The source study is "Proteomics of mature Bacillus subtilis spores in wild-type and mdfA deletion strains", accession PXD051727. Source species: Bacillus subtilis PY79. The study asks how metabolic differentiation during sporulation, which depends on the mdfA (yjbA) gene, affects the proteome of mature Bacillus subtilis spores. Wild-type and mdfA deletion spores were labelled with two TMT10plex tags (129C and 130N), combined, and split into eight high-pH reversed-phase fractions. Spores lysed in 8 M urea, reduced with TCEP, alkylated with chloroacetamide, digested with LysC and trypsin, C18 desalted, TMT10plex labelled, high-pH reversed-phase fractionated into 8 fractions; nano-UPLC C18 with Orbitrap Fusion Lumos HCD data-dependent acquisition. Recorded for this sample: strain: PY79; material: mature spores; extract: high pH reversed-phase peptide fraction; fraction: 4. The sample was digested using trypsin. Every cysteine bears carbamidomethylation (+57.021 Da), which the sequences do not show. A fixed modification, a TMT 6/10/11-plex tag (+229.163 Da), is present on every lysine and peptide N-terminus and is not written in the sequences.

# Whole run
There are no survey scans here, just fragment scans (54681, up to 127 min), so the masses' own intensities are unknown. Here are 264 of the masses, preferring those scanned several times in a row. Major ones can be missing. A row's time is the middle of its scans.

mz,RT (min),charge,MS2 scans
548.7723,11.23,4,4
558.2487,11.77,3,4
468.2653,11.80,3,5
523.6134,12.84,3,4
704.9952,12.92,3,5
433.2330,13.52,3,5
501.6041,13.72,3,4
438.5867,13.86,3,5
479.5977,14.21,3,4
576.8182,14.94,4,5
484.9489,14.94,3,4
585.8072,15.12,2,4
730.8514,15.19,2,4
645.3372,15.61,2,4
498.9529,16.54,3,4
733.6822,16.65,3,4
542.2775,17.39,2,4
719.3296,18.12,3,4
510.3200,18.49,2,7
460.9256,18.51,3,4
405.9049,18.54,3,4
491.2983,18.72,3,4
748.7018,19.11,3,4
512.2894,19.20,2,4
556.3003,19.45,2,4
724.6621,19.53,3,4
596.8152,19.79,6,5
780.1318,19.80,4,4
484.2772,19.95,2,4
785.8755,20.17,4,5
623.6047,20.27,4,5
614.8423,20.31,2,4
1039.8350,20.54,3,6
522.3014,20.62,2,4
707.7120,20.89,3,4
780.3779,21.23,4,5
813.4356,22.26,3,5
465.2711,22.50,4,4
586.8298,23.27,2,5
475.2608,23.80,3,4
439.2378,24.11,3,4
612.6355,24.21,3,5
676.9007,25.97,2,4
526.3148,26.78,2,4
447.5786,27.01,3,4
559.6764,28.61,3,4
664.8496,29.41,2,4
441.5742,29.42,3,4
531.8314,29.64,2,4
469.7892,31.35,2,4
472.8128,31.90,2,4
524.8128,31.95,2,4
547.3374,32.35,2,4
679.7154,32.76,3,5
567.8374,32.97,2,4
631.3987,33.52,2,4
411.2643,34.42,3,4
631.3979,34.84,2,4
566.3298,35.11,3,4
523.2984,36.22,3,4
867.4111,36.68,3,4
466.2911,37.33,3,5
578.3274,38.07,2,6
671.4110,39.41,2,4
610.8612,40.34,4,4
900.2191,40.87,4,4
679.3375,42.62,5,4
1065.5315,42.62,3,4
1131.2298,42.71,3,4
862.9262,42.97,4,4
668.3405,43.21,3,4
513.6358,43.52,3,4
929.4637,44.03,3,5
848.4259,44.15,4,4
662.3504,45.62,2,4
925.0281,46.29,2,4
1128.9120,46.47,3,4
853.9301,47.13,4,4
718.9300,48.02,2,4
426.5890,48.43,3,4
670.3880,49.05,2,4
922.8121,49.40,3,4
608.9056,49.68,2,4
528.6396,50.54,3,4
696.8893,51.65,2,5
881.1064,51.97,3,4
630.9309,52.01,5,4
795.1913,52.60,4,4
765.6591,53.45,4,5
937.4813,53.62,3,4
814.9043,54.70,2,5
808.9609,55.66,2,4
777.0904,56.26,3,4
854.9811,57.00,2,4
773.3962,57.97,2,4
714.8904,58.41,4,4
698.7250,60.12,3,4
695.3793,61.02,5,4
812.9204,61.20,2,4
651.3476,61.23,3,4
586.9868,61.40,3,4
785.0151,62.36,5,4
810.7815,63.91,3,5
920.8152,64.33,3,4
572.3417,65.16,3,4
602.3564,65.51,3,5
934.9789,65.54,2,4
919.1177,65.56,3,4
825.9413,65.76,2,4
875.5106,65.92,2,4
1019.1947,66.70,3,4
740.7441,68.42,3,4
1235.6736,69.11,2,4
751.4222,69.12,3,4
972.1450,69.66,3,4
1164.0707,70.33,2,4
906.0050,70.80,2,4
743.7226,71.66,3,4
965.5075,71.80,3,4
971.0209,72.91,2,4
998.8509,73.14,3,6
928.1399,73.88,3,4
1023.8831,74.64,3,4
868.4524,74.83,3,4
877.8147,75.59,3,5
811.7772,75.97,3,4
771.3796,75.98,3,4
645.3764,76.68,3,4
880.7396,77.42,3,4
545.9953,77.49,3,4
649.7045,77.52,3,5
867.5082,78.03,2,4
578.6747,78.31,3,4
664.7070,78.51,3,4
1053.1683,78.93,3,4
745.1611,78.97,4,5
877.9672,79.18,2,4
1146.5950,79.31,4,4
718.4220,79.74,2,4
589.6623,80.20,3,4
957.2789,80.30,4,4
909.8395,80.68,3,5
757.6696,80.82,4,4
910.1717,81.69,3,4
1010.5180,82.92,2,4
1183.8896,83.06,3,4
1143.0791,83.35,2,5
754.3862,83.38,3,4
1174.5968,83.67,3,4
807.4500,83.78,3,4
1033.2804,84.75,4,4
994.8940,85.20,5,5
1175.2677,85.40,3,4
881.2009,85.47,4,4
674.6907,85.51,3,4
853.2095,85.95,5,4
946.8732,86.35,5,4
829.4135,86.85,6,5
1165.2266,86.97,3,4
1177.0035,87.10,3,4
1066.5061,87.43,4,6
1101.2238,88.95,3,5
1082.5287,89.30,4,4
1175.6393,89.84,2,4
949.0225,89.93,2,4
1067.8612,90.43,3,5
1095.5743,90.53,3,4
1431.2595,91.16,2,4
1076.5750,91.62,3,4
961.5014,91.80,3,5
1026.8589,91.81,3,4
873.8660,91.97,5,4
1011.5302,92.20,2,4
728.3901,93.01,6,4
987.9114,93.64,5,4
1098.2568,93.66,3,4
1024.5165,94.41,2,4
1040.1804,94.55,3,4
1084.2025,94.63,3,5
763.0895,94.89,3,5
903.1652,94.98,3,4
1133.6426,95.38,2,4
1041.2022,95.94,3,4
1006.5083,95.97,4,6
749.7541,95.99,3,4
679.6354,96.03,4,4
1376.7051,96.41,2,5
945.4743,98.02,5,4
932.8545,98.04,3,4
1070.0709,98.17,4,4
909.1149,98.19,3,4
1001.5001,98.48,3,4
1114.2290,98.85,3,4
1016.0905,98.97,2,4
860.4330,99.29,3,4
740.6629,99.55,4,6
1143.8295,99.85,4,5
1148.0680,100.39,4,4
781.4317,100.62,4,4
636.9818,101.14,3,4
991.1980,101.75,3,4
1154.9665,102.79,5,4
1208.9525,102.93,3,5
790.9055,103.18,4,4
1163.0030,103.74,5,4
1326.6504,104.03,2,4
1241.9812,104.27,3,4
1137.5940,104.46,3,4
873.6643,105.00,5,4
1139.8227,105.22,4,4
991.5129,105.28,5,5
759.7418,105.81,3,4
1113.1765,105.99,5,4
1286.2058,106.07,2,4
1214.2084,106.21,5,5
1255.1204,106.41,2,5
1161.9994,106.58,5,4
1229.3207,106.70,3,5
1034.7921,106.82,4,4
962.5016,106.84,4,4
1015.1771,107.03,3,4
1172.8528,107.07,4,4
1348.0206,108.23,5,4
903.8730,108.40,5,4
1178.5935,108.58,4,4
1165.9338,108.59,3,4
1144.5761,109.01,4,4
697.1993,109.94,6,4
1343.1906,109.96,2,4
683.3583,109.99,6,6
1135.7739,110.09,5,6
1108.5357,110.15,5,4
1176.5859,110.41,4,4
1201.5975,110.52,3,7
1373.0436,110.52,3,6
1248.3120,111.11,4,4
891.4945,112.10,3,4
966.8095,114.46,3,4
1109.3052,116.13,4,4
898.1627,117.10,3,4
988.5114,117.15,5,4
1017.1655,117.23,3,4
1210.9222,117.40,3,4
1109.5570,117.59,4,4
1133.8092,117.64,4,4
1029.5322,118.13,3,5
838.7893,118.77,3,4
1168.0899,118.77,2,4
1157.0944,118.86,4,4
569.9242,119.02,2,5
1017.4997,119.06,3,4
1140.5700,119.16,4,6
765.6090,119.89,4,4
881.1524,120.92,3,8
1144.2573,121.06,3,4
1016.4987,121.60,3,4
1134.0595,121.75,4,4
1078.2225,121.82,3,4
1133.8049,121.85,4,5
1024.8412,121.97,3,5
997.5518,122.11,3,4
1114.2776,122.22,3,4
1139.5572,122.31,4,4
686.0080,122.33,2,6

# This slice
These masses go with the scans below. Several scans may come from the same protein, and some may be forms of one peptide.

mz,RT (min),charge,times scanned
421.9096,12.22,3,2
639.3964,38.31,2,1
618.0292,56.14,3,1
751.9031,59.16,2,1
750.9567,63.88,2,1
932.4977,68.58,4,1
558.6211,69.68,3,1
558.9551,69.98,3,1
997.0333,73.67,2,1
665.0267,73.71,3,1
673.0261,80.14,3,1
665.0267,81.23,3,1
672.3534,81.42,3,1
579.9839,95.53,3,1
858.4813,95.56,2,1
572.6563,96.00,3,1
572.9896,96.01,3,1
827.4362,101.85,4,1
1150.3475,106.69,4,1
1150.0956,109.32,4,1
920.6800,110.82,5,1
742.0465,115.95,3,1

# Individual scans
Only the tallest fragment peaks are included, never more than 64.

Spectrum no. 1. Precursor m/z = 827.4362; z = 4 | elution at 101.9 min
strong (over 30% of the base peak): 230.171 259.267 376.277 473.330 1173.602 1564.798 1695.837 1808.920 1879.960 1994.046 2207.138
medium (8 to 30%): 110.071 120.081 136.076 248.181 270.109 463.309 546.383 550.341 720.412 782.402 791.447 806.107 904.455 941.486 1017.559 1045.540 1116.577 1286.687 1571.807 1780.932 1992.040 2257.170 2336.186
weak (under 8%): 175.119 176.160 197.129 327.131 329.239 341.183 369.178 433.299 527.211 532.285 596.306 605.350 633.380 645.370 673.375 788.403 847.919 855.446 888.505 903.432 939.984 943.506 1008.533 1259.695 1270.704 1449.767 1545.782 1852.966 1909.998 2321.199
Interpreted peaks: no assignments
Assignment: not identified
Several fragments fit a peptide of similar m/z: VSAGEDDTSKDMLALVDELASM[Oxidation]SSK/4 at m/z 826.43, with 376.277 -> y1; 463.309 -> y2; 550.341 -> y3; 673.375 -> b5; 788.403 -> b6; 855.446 -> y6; 903.432 -> b7; 1992.040 -> b15

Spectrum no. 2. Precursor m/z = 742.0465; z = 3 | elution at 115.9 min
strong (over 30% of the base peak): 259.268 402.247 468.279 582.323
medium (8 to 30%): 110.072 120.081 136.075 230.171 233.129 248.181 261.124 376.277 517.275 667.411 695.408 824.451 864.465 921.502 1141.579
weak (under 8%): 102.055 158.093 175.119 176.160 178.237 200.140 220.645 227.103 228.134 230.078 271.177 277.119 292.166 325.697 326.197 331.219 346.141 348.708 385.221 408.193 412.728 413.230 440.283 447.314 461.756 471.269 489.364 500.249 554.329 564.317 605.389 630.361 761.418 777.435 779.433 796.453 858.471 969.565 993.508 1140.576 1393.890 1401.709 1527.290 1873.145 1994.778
Interpreted peaks: no assignments
Assignment: unknown

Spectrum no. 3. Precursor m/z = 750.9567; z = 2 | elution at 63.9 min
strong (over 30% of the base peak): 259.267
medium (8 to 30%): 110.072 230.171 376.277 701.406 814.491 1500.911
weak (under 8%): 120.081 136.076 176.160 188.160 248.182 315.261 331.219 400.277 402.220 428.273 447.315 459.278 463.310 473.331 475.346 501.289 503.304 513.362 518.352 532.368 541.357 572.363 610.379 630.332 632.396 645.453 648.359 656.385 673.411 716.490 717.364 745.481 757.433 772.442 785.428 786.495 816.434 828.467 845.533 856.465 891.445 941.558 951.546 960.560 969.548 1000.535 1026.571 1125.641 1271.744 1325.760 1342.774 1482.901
Interpreted peaks: 230.171 -> whole tag; 376.277 -> y1; 400.277 -> a2; 428.273 -> b2; 475.346 -> y2; 513.362 -> a3; 532.368 -> y3; 541.357 -> b3; 645.453 -> y4; 656.385 -> b4; 716.490 -> y5; 757.433 -> a5; 785.428 -> b5; 828.467 -> a6; 845.533 -> y6; 856.465 -> b6; 941.558 -> a7; 951.546 -> b7-H2O; 960.560 -> y7; 969.548 -> b7; 1026.571 -> b8; 1125.641 -> b9; 1500.911 -> precursor
Assignment: PTIDEALGVK
Confidence: secure, 99%

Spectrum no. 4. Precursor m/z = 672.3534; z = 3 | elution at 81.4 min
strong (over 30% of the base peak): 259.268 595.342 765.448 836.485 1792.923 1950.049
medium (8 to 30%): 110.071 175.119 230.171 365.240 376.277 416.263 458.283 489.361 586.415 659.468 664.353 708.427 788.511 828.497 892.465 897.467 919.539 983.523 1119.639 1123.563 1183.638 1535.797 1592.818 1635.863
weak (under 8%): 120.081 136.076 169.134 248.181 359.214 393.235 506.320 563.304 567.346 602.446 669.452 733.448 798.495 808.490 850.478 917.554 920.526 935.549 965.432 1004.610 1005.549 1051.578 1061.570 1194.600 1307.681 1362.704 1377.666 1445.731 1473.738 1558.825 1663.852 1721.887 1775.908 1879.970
Interpreted peaks: 136.076 -> Y immonium; 175.119 -> y1; 230.171 -> whole tag; 365.240 -> a1; 393.235 -> b1; 416.263 -> y4; 506.320 -> b2; 828.497 -> y8; 1123.563 -> b9-CH4SO; 1194.600 -> b10-CH4SO; 1307.681 -> b11-CH4SO; 1362.704 -> y14; 1445.731 -> y15-CH4SO; 1535.797 -> b13-CH4SO; 1558.825 -> y16-CH4SO; 1592.818 -> b14-CH4SO; 1663.852 -> b15-CH4SO
Assignment: YLM[Oxidation]GVGSPDALIDGAIR, carrying a sodium ion in place of a proton (+21.982 Da) at an undetermined site
Confidence: uncertain, 40%

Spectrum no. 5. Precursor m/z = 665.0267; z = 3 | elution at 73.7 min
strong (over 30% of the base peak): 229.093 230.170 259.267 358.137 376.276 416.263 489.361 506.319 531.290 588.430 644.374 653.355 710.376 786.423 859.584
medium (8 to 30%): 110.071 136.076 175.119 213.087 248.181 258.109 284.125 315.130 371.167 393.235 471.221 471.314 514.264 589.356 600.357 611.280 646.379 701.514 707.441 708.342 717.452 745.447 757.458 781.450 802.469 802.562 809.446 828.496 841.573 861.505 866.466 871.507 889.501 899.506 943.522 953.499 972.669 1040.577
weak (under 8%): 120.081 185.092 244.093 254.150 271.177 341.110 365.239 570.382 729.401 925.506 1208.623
Interpreted peaks: 136.076 -> Y immonium; 175.119 -> y1; 230.170 -> whole tag; 244.093 -> int. DGA; 271.177 -> y2-NH3; 284.125 -> int. PDA; 365.239 -> a1; 393.235 -> b1; 416.263 -> y4; 506.319 -> b2; 514.264 -> y5-NH3; 531.290 -> y5; 589.356 -> b3-CH4SO; 644.374 -> y6; 646.379 -> b4-CH4SO; 653.355 -> b3; 710.376 -> b4; 745.447 -> b5-CH4SO; 757.458 -> y7; 781.450 -> a5; 802.469 -> b6-CH4SO; 809.446 -> b5; 828.496 -> y8; 866.466 -> b6; 889.501 -> b7-CH4SO; 925.506 -> y9-H2O; 943.522 -> y9; 953.499 -> b7; 1040.577 -> y10
Assignment: YLM[Oxidation]GVGSPDALIDGAIR
Confidence: secure, 99%

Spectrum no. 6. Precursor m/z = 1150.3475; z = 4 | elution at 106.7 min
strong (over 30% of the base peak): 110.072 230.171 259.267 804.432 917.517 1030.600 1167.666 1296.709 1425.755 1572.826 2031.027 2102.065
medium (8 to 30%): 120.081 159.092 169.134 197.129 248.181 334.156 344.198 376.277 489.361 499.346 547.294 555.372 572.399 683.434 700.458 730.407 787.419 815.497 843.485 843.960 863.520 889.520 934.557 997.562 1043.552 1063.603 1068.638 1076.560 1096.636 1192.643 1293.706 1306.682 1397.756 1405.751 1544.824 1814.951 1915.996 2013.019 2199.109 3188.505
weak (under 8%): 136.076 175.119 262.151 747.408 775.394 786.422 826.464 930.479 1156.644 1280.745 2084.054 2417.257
Interpreted peaks: 120.081 -> F immonium; 136.076 -> Y immonium; 159.092 -> W immonium; 169.134 -> int. PV-CO; 197.129 -> int. PV; 230.171 -> whole tag; 334.156 -> int. FW; 344.198 -> int. PVF; 376.277 -> y1; 489.361 -> y2; 572.399 -> y3-CH4SO; 700.458 -> y4-CH4SO; 730.407 -> b4; 815.497 -> a5; 826.464 -> b5-NH3; 843.485 -> b5; 863.520 -> y5-CH4SO; 934.557 -> y6-CH4SO; 997.562 -> b7; 1063.603 -> y7-CH4SO; 1068.638 -> a8; 1096.636 -> b8; 1167.666 -> b9; 1192.643 -> y8-CH4SO; 1296.709 -> b10; 1306.682 -> y9-CH4SO; 1397.756 -> a11; 1405.751 -> y10-CH4SO; 1425.755 -> b11; 1544.824 -> a12; 1572.826 -> b12; 1814.951 -> b14; 1915.996 -> b15; 2013.019 -> b16-H2O; 2031.027 -> b16; 2084.054 -> b17-H2O; 2102.065 -> b17; 2199.109 -> b18
Assignment: RSEQLPGVAEEFLETDAPVFWAQQGLVNEEAYQM[Oxidation]LK with an M+1 precursor
Confidence: favoured, 75%
Also possible: RSEQLPGVAEEFLETDAPVFWAQQGLVN[Deamidated]EEAYQM[Oxidation]LK, outside chance, 5%

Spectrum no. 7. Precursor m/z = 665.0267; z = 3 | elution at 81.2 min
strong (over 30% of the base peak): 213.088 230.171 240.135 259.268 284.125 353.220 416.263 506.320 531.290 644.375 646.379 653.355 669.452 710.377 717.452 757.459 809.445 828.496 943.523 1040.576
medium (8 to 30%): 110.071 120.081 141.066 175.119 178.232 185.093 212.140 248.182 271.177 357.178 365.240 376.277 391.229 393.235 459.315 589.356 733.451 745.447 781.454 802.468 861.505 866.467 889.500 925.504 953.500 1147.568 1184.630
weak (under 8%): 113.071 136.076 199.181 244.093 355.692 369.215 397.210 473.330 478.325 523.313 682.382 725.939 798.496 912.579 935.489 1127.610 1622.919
The same precursor as scan 5, but 8 min later. The peaks in common include that scan's y1, y4, y5, y6, y7, y8, y9 and y10.
Interpreted peaks: 136.076 -> Y immonium; 175.119 -> y1; 185.093 -> int. SP; 213.088 -> int. PD; 230.171 -> whole tag; 244.093 -> int. DGA; 271.177 -> y2-NH3; 284.125 -> int. PDA; 357.178 -> int. IDGA; 365.240 -> a1; 393.235 -> b1; 397.210 -> int. PDAL; 416.263 -> y4; 478.325 -> a2; 506.320 -> b2; 531.290 -> y5; 589.356 -> b3-CH4SO; 644.375 -> y6; 646.379 -> b4-CH4SO; 653.355 -> b3; 682.382 -> a4; 710.377 -> b4; 745.447 -> b5-CH4SO; 757.459 -> y7; 781.454 -> a5; 802.468 -> b6-CH4SO; 809.445 -> b5; 828.496 -> y8; 866.467 -> b6; 889.500 -> b7-CH4SO; 925.504 -> y9-H2O; 935.489 -> b7-H2O; 943.523 -> y9; 953.500 -> b7; 1040.576 -> y10; 1127.610 -> y11; 1147.568 -> b9-H2O; 1184.630 -> y12
Assignment: YLM[Oxidation]GVGSPDALIDGAIR
Confidence: secure, 99%

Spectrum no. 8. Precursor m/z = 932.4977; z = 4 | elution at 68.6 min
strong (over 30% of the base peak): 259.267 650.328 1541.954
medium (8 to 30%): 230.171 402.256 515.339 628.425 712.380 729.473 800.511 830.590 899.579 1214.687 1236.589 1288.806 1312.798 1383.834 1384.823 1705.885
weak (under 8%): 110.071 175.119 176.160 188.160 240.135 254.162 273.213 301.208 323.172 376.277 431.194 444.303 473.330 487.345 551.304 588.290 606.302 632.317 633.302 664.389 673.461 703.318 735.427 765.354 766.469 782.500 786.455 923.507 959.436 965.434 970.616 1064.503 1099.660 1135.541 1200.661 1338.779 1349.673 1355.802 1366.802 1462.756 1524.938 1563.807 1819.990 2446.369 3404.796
Interpreted peaks: no assignments
Assignment: none found

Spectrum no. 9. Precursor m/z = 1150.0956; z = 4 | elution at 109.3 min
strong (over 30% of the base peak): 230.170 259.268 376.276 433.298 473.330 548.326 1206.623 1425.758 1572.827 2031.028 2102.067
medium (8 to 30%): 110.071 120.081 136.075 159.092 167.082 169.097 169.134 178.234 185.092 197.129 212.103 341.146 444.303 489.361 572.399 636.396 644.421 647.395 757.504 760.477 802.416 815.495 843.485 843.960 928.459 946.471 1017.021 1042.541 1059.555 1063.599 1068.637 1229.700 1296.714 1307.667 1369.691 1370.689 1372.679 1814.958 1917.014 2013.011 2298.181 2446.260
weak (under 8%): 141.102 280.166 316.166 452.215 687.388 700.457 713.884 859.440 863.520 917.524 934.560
Interpreted peaks: 120.081 -> F immonium; 136.075 -> Y immonium; 159.092 -> W immonium; 230.170 -> whole tag; 376.276 -> y1; 489.361 -> y2; 572.399 -> y3-CH4SO; 636.396 -> y3; 700.457 -> y4-CH4SO; 815.495 -> a5; 843.485 -> b5; 863.520 -> y5-CH4SO; 934.560 -> y6-CH4SO; 1063.599 -> y7-CH4SO; 1296.714 -> b10; 1307.667 -> b21-NH3 2+; 1370.689 -> y9; 1425.758 -> b11; 1572.827 -> b12; 1814.958 -> b14; 2013.011 -> b16-H2O; 2031.028 -> b16; 2102.067 -> b17; 2298.181 -> b19
Assignment: RSEQLPGVAEEFLETDAPVFWAQQGLVNEEAYQM[Oxidation]LK
Confidence: probable, 90%

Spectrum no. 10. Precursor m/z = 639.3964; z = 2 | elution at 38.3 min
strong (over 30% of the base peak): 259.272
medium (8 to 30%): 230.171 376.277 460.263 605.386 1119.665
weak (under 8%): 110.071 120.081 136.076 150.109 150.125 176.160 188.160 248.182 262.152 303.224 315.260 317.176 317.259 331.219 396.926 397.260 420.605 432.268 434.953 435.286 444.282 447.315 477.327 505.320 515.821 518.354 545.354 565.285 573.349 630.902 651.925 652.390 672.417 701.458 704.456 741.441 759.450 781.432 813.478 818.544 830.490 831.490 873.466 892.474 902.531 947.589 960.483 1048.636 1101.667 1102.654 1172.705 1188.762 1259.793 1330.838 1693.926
Interpreted peaks: 230.171 -> whole tag; 303.224 -> a1; 331.219 -> b1; 376.277 -> y1; 432.268 -> a2; 447.315 -> y2; 460.263 -> b2; 518.354 -> y3; 545.354 -> a3; 573.349 -> b3; 605.386 -> y4; 672.417 -> b4; 704.456 -> y5; 741.441 -> b5-H2O; 759.450 -> b5; 830.490 -> b6; 831.490 -> b6 iso1
Assignment: TEIVSAAK with an M+1 precursor
Confidence: secure, 99%

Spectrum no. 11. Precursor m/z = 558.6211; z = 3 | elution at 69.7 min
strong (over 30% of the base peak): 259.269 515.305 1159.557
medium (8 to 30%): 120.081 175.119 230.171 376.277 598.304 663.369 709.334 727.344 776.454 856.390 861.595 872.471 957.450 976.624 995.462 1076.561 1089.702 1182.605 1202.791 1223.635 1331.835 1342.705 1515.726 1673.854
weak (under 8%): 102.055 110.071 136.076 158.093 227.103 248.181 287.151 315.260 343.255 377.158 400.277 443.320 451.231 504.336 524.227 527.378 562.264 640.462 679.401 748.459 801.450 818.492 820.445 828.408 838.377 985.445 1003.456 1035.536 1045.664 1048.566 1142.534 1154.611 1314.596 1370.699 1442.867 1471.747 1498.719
Interpreted peaks: 102.055 -> E immonium; 120.081 -> F immonium; 158.093 -> y1-NH3; 175.119 -> y1; 230.171 -> whole tag; 315.260 -> a1; 343.255 -> b1; 400.277 -> b2; 451.231 -> y3; 515.305 -> b3; 562.264 -> int. FREE; 598.304 -> y4; 709.334 -> y5-H2O; 727.344 -> y5; 801.450 -> b5-NH3; 838.377 -> y6-H2O; 856.390 -> y6; 995.462 -> y7-NH3; 1048.566 -> a7; 1076.561 -> b7; 1142.534 -> y8-NH3; 1159.557 -> y8; 1223.635 -> b8; 1342.705 -> a9; 1370.699 -> b9; 1673.854 -> precursor
Assignment: LGDFREEFFER
Confidence: secure, 99%

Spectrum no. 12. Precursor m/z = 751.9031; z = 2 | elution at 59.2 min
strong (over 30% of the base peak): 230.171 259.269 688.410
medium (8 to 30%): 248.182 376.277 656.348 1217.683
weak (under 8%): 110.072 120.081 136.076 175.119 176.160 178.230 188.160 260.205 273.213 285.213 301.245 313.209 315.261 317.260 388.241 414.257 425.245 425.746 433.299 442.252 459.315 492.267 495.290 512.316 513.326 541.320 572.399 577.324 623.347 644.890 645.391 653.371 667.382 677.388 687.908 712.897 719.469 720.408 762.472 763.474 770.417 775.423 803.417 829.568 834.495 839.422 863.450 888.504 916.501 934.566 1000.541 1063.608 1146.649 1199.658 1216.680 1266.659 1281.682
Interpreted peaks: 120.081 -> F immonium; 230.171 -> whole tag; 376.277 -> y1; 442.252 -> b2-CH4SO; 459.315 -> y2-CH4SO; 541.320 -> b3-CH4SO; 572.399 -> y3-CH4SO; 577.324 -> a3; 656.348 -> b4-CH4SO; 719.469 -> y4-CH4SO; 803.417 -> b5-CH4SO; 834.495 -> y5-CH4SO; 916.501 -> b6-CH4SO
Assignment: M[Oxidation]EVDFLM[Oxidation]K
Confidence: uncertain, 60%

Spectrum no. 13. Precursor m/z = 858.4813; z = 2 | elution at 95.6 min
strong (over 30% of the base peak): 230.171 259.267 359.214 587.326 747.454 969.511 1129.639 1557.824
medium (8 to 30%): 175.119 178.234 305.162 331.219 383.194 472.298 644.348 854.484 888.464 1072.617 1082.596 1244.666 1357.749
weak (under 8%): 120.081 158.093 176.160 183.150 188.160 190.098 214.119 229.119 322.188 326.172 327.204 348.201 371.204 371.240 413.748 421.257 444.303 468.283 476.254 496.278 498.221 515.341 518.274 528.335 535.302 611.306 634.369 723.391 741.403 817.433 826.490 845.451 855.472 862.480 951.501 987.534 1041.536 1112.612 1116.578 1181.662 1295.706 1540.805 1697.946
Interpreted peaks: 120.081 -> F immonium; 158.093 -> y1-NH3; 175.119 -> y1; 214.119 -> int. VN; 229.119 -> int. ID; 230.171 -> whole tag; 305.162 -> y2-NH3; 322.188 -> y2; 326.172 -> int. PID; 327.204 -> int. IVN; 331.219 -> a1; 359.214 -> b1; 383.194 -> int. IDGP; 421.257 -> y3; 444.303 -> a2; 472.298 -> b2; 518.274 -> y4-NH3; 535.302 -> y4; 587.326 -> b3; 634.369 -> y5; 644.348 -> b4; 723.391 -> b5-H2O; 741.403 -> b5; 747.454 -> y6; 826.490 -> a6; 845.451 -> y7-NH3; 854.484 -> b6; 862.480 -> y7; 951.501 -> b7-H2O; 969.511 -> b7; 1072.617 -> y9; 1082.596 -> b8; 1112.612 -> y10-NH3; 1129.639 -> y10; 1181.662 -> b9; 1244.666 -> y11; 1295.706 -> b10; 1357.749 -> y12
Assignment: EIDGPIDIVNVFR
Confidence: secure, 99%

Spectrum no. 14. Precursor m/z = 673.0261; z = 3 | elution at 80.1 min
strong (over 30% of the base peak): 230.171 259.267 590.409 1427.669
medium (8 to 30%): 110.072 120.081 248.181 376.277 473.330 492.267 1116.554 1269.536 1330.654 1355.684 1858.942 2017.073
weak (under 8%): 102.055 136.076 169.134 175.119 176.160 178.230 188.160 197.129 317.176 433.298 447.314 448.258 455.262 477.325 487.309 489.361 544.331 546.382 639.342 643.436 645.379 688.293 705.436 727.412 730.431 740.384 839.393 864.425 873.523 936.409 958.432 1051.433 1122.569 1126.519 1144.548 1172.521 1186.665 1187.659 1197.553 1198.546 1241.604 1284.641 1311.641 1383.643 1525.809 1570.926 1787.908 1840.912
Interpreted peaks: no assignments
Assignment: no peptide assigned

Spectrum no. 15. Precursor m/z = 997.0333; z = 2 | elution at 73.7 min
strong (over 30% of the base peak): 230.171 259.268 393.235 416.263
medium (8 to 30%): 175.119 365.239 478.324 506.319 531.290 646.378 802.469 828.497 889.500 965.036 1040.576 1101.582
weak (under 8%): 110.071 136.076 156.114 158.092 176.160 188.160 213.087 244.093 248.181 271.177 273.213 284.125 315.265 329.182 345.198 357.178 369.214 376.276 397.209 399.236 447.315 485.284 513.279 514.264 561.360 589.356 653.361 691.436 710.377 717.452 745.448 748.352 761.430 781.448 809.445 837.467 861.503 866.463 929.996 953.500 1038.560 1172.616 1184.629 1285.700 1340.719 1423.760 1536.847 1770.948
The same neutral mass as scan 5, at another charge and at about the same time. The peaks in common include scan 5's b5, b6, b7, y1, y4, y5, y8 and y10.
Interpreted peaks: 136.076 -> Y immonium; 158.092 -> y1-NH3; 175.119 -> y1; 213.087 -> int. PD; 230.171 -> whole tag; 244.093 -> int. DGA; 271.177 -> y2-NH3; 284.125 -> int. PDA; 357.178 -> int. IDGA; 365.239 -> a1; 393.235 -> b1; 397.209 -> int. PDAL; 399.236 -> y4-NH3; 416.263 -> y4; 478.324 -> a2; 506.319 -> b2; 513.279 -> y5-H2O; 514.264 -> y5-NH3; 531.290 -> y5; 589.356 -> b3-CH4SO; 646.378 -> b4-CH4SO; 653.361 -> b3; 710.377 -> b4; 745.448 -> b5-CH4SO; 781.448 -> a5; 802.469 -> b6-CH4SO; 809.445 -> b5; 828.497 -> y8; 866.463 -> b6; 889.500 -> b7-CH4SO; 953.500 -> b7; 965.036 -> precursor-CH4SO 2+; 1040.576 -> y10; 1101.582 -> b9-CH4SO; 1172.616 -> b10-CH4SO; 1184.629 -> y12; 1285.700 -> b11-CH4SO; 1340.719 -> y14; 1423.760 -> y15-CH4SO; 1536.847 -> y16-CH4SO
Assignment: YLM[Oxidation]GVGSPDALIDGAIR
Confidence: secure, 99%

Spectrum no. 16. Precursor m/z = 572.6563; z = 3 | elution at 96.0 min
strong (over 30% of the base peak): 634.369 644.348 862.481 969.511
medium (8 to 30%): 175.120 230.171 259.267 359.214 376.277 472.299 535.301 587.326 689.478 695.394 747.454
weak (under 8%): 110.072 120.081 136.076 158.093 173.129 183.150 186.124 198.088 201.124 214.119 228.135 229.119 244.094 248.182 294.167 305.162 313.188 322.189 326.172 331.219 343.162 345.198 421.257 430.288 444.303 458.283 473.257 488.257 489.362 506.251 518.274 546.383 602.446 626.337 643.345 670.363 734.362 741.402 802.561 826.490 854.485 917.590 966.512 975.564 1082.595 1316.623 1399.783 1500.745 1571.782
Same neutral mass as scan 13, in a different charge state and at about the same time. The peaks in common include that scan's b8, y1, y2, y3, y4, y5, y6 and y7.
Interpreted peaks: 120.081 -> F immonium; 158.093 -> y1-NH3; 175.120 -> y1; 186.124 -> int. VN-CO; 201.124 -> int. ID-CO; 214.119 -> int. VN; 229.119 -> int. ID; 230.171 -> whole tag; 305.162 -> y2-NH3; 313.188 -> int. VNV; 322.189 -> y2; 326.172 -> int. PID; 331.219 -> a1; 359.214 -> b1; 421.257 -> y3; 444.303 -> a2; 472.299 -> b2; 518.274 -> y4-NH3; 535.301 -> y4; 587.326 -> b3; 626.337 -> b4-H2O; 634.369 -> y5; 644.348 -> b4; 741.402 -> b5; 747.454 -> y6; 826.490 -> a6; 854.485 -> b6; 862.481 -> y7; 969.511 -> b7; 975.564 -> y8; 1082.595 -> b8
Assignment: EIDGPIDIVNVFR
Confidence: secure, 99%

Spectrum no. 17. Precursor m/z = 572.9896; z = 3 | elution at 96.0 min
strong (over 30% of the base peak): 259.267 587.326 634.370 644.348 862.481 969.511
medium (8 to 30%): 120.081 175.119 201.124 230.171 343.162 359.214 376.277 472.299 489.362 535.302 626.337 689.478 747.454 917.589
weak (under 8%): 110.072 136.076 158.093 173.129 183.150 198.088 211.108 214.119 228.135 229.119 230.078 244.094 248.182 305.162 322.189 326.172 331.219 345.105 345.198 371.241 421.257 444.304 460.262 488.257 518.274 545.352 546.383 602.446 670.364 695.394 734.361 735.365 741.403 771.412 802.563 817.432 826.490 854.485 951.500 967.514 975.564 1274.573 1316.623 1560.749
Interpreted peaks: 120.081 -> F immonium; 158.093 -> y1-NH3; 175.119 -> y1; 201.124 -> int. ID-CO; 214.119 -> int. VN; 229.119 -> int. ID; 230.171 -> whole tag; 305.162 -> y2-NH3; 322.189 -> y2; 326.172 -> int. PID; 331.219 -> a1; 359.214 -> b1; 421.257 -> y3; 444.304 -> a2; 472.299 -> b2; 518.274 -> y4-NH3; 535.302 -> y4; 587.326 -> b3; 626.337 -> b4-H2O; 634.370 -> y5; 644.348 -> b4; 741.403 -> b5; 747.454 -> y6; 826.490 -> a6; 854.485 -> b6; 862.481 -> y7; 951.500 -> b7-H2O; 969.511 -> b7; 975.564 -> y8
Assignment: EIDGPIDIVNVFR with an M+1 precursor
Confidence: secure, 99%

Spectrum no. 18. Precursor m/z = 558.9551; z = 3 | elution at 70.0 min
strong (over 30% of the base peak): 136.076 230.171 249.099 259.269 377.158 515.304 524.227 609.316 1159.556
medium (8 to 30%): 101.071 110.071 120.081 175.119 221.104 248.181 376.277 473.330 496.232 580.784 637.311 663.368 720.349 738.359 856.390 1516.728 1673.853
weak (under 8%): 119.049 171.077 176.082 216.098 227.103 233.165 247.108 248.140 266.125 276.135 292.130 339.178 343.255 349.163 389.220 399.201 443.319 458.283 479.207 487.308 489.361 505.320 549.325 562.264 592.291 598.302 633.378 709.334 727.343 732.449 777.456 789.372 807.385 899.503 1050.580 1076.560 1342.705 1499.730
Interpreted peaks: 120.081 -> F immonium; 175.119 -> y1; 230.171 -> whole tag; 343.255 -> b1; 487.308 -> a3; 515.304 -> b3; 598.302 -> y4; 709.334 -> y5-H2O; 727.343 -> y5; 856.390 -> y6; 1076.560 -> b7; 1159.556 -> y8; 1499.730 -> b10; 1673.853 -> precursor
Assignment: LGDFREEFFER with an M+1 precursor
Confidence: secure, 99%

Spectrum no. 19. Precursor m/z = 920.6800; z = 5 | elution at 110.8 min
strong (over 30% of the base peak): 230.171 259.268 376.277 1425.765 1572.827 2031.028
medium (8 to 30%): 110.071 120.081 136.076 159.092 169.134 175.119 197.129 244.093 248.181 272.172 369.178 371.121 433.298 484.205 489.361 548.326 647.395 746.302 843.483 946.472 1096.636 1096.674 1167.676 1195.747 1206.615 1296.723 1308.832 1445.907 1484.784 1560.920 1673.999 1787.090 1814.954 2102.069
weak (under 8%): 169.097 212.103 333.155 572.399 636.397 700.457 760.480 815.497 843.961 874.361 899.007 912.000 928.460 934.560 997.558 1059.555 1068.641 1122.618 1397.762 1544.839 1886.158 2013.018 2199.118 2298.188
Interpreted peaks: 120.081 -> F immonium; 136.076 -> Y immonium; 159.092 -> W immonium; 169.097 -> int. AP; 169.134 -> int. PV-CO; 197.129 -> int. PV; 230.171 -> whole tag; 244.093 -> int. NE; 376.277 -> y1; 489.361 -> y2; 572.399 -> y3-CH4SO; 636.397 -> y3; 700.457 -> y4-CH4SO; 934.560 -> y6-CH4SO; 997.558 -> b7; 1068.641 -> a8; 1096.636 -> b8; 1167.676 -> b9; 1296.723 -> b10; 1397.762 -> a11; 1425.765 -> b11; 1544.839 -> a12; 1572.827 -> b12; 1814.954 -> b14; 2013.018 -> b16-H2O; 2031.028 -> b16; 2102.069 -> b17; 2199.118 -> b18; 2298.188 -> b19
Assignment: RSEQLPGVAEEFLETDAPVFWAQQGLVNEEAYQM[Oxidation]LK with an M+2 precursor
Confidence: favoured, 80%
Also possible: RSEQLPGVAEEFLETDAPVFWAQQGLVN[Deamidated]EEAYQM[Oxidation]LK with an M+1 precursor, outside chance, 5%

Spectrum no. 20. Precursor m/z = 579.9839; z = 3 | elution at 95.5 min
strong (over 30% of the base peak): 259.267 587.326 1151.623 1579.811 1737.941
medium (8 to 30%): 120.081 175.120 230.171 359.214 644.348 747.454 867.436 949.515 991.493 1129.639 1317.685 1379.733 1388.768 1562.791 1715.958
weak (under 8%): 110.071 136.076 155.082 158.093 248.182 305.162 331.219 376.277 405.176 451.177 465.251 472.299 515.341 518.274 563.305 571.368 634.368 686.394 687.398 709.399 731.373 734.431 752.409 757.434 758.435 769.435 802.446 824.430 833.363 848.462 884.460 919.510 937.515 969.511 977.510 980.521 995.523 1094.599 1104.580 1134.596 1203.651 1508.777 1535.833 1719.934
Against scan 13, the neutral mass is about 21.98 Da heavier. The peaks in common include that scan's b1, b2, b3, b4, y1, y5 and y6. Moved by the same mass: that scan's b7 to 991.493, b8 to 1104.580, b9 to 1203.651, b10 to 1317.685, y7 to 884.460.
Interpreted peaks: 120.081 -> F immonium; 155.082 -> int. GP; 158.093 -> y1-NH3; 175.120 -> y1; 230.171 -> whole tag; 305.162 -> y2-NH3; 331.219 -> a1; 359.214 -> b1; 405.176 -> int. GPID[Cation:Na]; 472.299 -> b2; 518.274 -> y4-NH3; 587.326 -> b3; 634.368 -> y5; 644.348 -> b4; 747.454 -> y6; 867.436 -> y7-NH3; 884.460 -> y7; 980.521 -> y8-NH3; 991.493 -> b7; 1094.599 -> y9; 1104.580 -> b8; 1134.596 -> y10-NH3; 1151.623 -> y10; 1203.651 -> b9; 1317.685 -> b10; 1379.733 -> y12; 1737.941 -> precursor
Assignment: EIDGPIDIVNVFR and a sodium ion in place of a proton (+21.982 Da), position not fixed by the fragments
Confidence: probable, 90%

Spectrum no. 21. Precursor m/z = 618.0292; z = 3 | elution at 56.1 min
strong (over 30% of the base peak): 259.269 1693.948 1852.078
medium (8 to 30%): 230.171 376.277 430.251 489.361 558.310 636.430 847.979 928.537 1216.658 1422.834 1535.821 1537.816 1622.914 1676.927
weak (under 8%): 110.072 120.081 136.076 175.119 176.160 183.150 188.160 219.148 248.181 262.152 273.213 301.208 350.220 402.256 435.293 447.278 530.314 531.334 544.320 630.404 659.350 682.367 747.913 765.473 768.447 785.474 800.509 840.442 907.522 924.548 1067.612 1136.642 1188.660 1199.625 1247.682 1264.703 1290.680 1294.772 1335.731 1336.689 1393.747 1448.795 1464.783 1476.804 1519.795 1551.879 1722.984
Interpreted peaks: 120.081 -> F immonium; 136.076 -> Y immonium; 230.171 -> whole tag; 273.213 -> a1; 301.208 -> b1; 376.277 -> y1; 402.256 -> a2; 430.251 -> b2; 489.361 -> y2; 530.314 -> a3; 558.310 -> b3; 636.430 -> y3; 682.367 -> b9 2+; 765.473 -> y4; 768.447 -> b5; 907.522 -> b6-NH3; 924.548 -> b6; 928.537 -> y5; 1067.612 -> y6-NH3; 1188.660 -> a8; 1199.625 -> b8-NH3; 1216.658 -> b8; 1294.772 -> y8; 1422.834 -> y9; 1476.804 -> b10; 1551.879 -> y10; 1852.078 -> precursor
Assignment: AEQPIRYEFIK
Confidence: secure, 99%
Further peaks fit a co-eluting peptide: TISVIGM[Oxidation]PM[Oxidation]DLGQAR/3 at m/z 617.33, with 175.119 -> y1; 531.334 -> b3; 544.320 -> y5; 630.404 -> b4; 659.350 -> y6; 800.509 -> b6

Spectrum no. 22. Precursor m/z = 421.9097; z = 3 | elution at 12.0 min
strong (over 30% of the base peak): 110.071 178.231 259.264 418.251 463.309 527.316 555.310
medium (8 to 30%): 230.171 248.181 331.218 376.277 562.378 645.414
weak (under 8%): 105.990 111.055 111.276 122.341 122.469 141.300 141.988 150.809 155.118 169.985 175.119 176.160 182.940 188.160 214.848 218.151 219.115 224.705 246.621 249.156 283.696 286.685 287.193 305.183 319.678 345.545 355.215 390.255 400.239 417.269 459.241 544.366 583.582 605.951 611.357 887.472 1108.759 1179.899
Interpreted peaks: 110.071 -> H immonium; 230.171 -> whole tag; 331.218 -> b1; 355.215 -> y4 2+; 376.277 -> y1; 390.255 -> a2; 400.239 -> b2-H2O; 418.251 -> b2; 463.309 -> y2; 527.316 -> a3; 544.366 -> y3-H2O; 555.310 -> b3; 562.378 -> y3; 645.414 -> y4-CH4SO
Assignment: TSHM[Oxidation]VSK
Confidence: secure, 99%

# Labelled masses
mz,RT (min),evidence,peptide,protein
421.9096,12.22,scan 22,TSHM[Oxidation]VSK,yneT
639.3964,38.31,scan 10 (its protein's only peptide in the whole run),TEIVSAAK with an M+1 precursor,uppS (rests on one peptide)
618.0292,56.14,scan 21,AEQPIRYEFIK,tgt
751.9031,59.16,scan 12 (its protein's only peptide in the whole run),M[Oxidation]EVDFLM[Oxidation]K (uncertain),"uppS, if the peptide is right (rests on one peptide)"
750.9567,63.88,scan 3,PTIDEALGVK,yneT
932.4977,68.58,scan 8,unknown,-
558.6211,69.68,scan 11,LGDFREEFFER,tgt
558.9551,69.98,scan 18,LGDFREEFFER with an M+1 precursor,tgt
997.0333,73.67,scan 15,YLM[Oxidation]GVGSPDALIDGAIR,tgt
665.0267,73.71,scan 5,YLM[Oxidation]GVGSPDALIDGAIR,tgt
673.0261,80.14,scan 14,unknown,-
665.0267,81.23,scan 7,YLM[Oxidation]GVGSPDALIDGAIR,tgt
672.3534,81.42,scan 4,YLM[Oxidation]GVGSPDALIDGAIR with a sodium ion in place of a proton (+21.982 Da); the site is not settled (only a guess),"tgt, if the peptide is right"
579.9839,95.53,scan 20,EIDGPIDIVNVFR + a sodium ion in place of a proton (+21.982 Da) (site open),yneT
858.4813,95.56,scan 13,EIDGPIDIVNVFR,yneT
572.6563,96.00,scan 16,EIDGPIDIVNVFR,yneT
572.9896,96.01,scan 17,EIDGPIDIVNVFR with an M+1 precursor,yneT
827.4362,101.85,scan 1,unknown,-
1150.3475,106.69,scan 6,RSEQLPGVAEEFLETDAPVFWAQQGLVNEEAYQM[Oxidation]LK with an M+1 precursor (uncertain),"yneT, if the peptide is right"
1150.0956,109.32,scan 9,RSEQLPGVAEEFLETDAPVFWAQQGLVNEEAYQM[Oxidation]LK,yneT
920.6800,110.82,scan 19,RSEQLPGVAEEFLETDAPVFWAQQGLVNEEAYQM[Oxidation]LK with an M+2 precursor (uncertain),yneT
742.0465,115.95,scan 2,unknown,-

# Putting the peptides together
- Scans 3, 9, 13, 16, 17, 19, 20 and 22: 4 peptides of Uncharacterized protein YneT (yneT, Q45065). These scans cover residues 31-37, 51-60 and 67-115 of its 135 residues. Scan 6 may belong here too.
- Scans 5, 7, 11, 15, 18 and 21: 3 peptides of Queuine tRNA-ribosyltransferase (tgt, O32053). These scans cover residues 2-12, 248-264 and 360-370 of its 381 residues. Scan 4 may belong here too.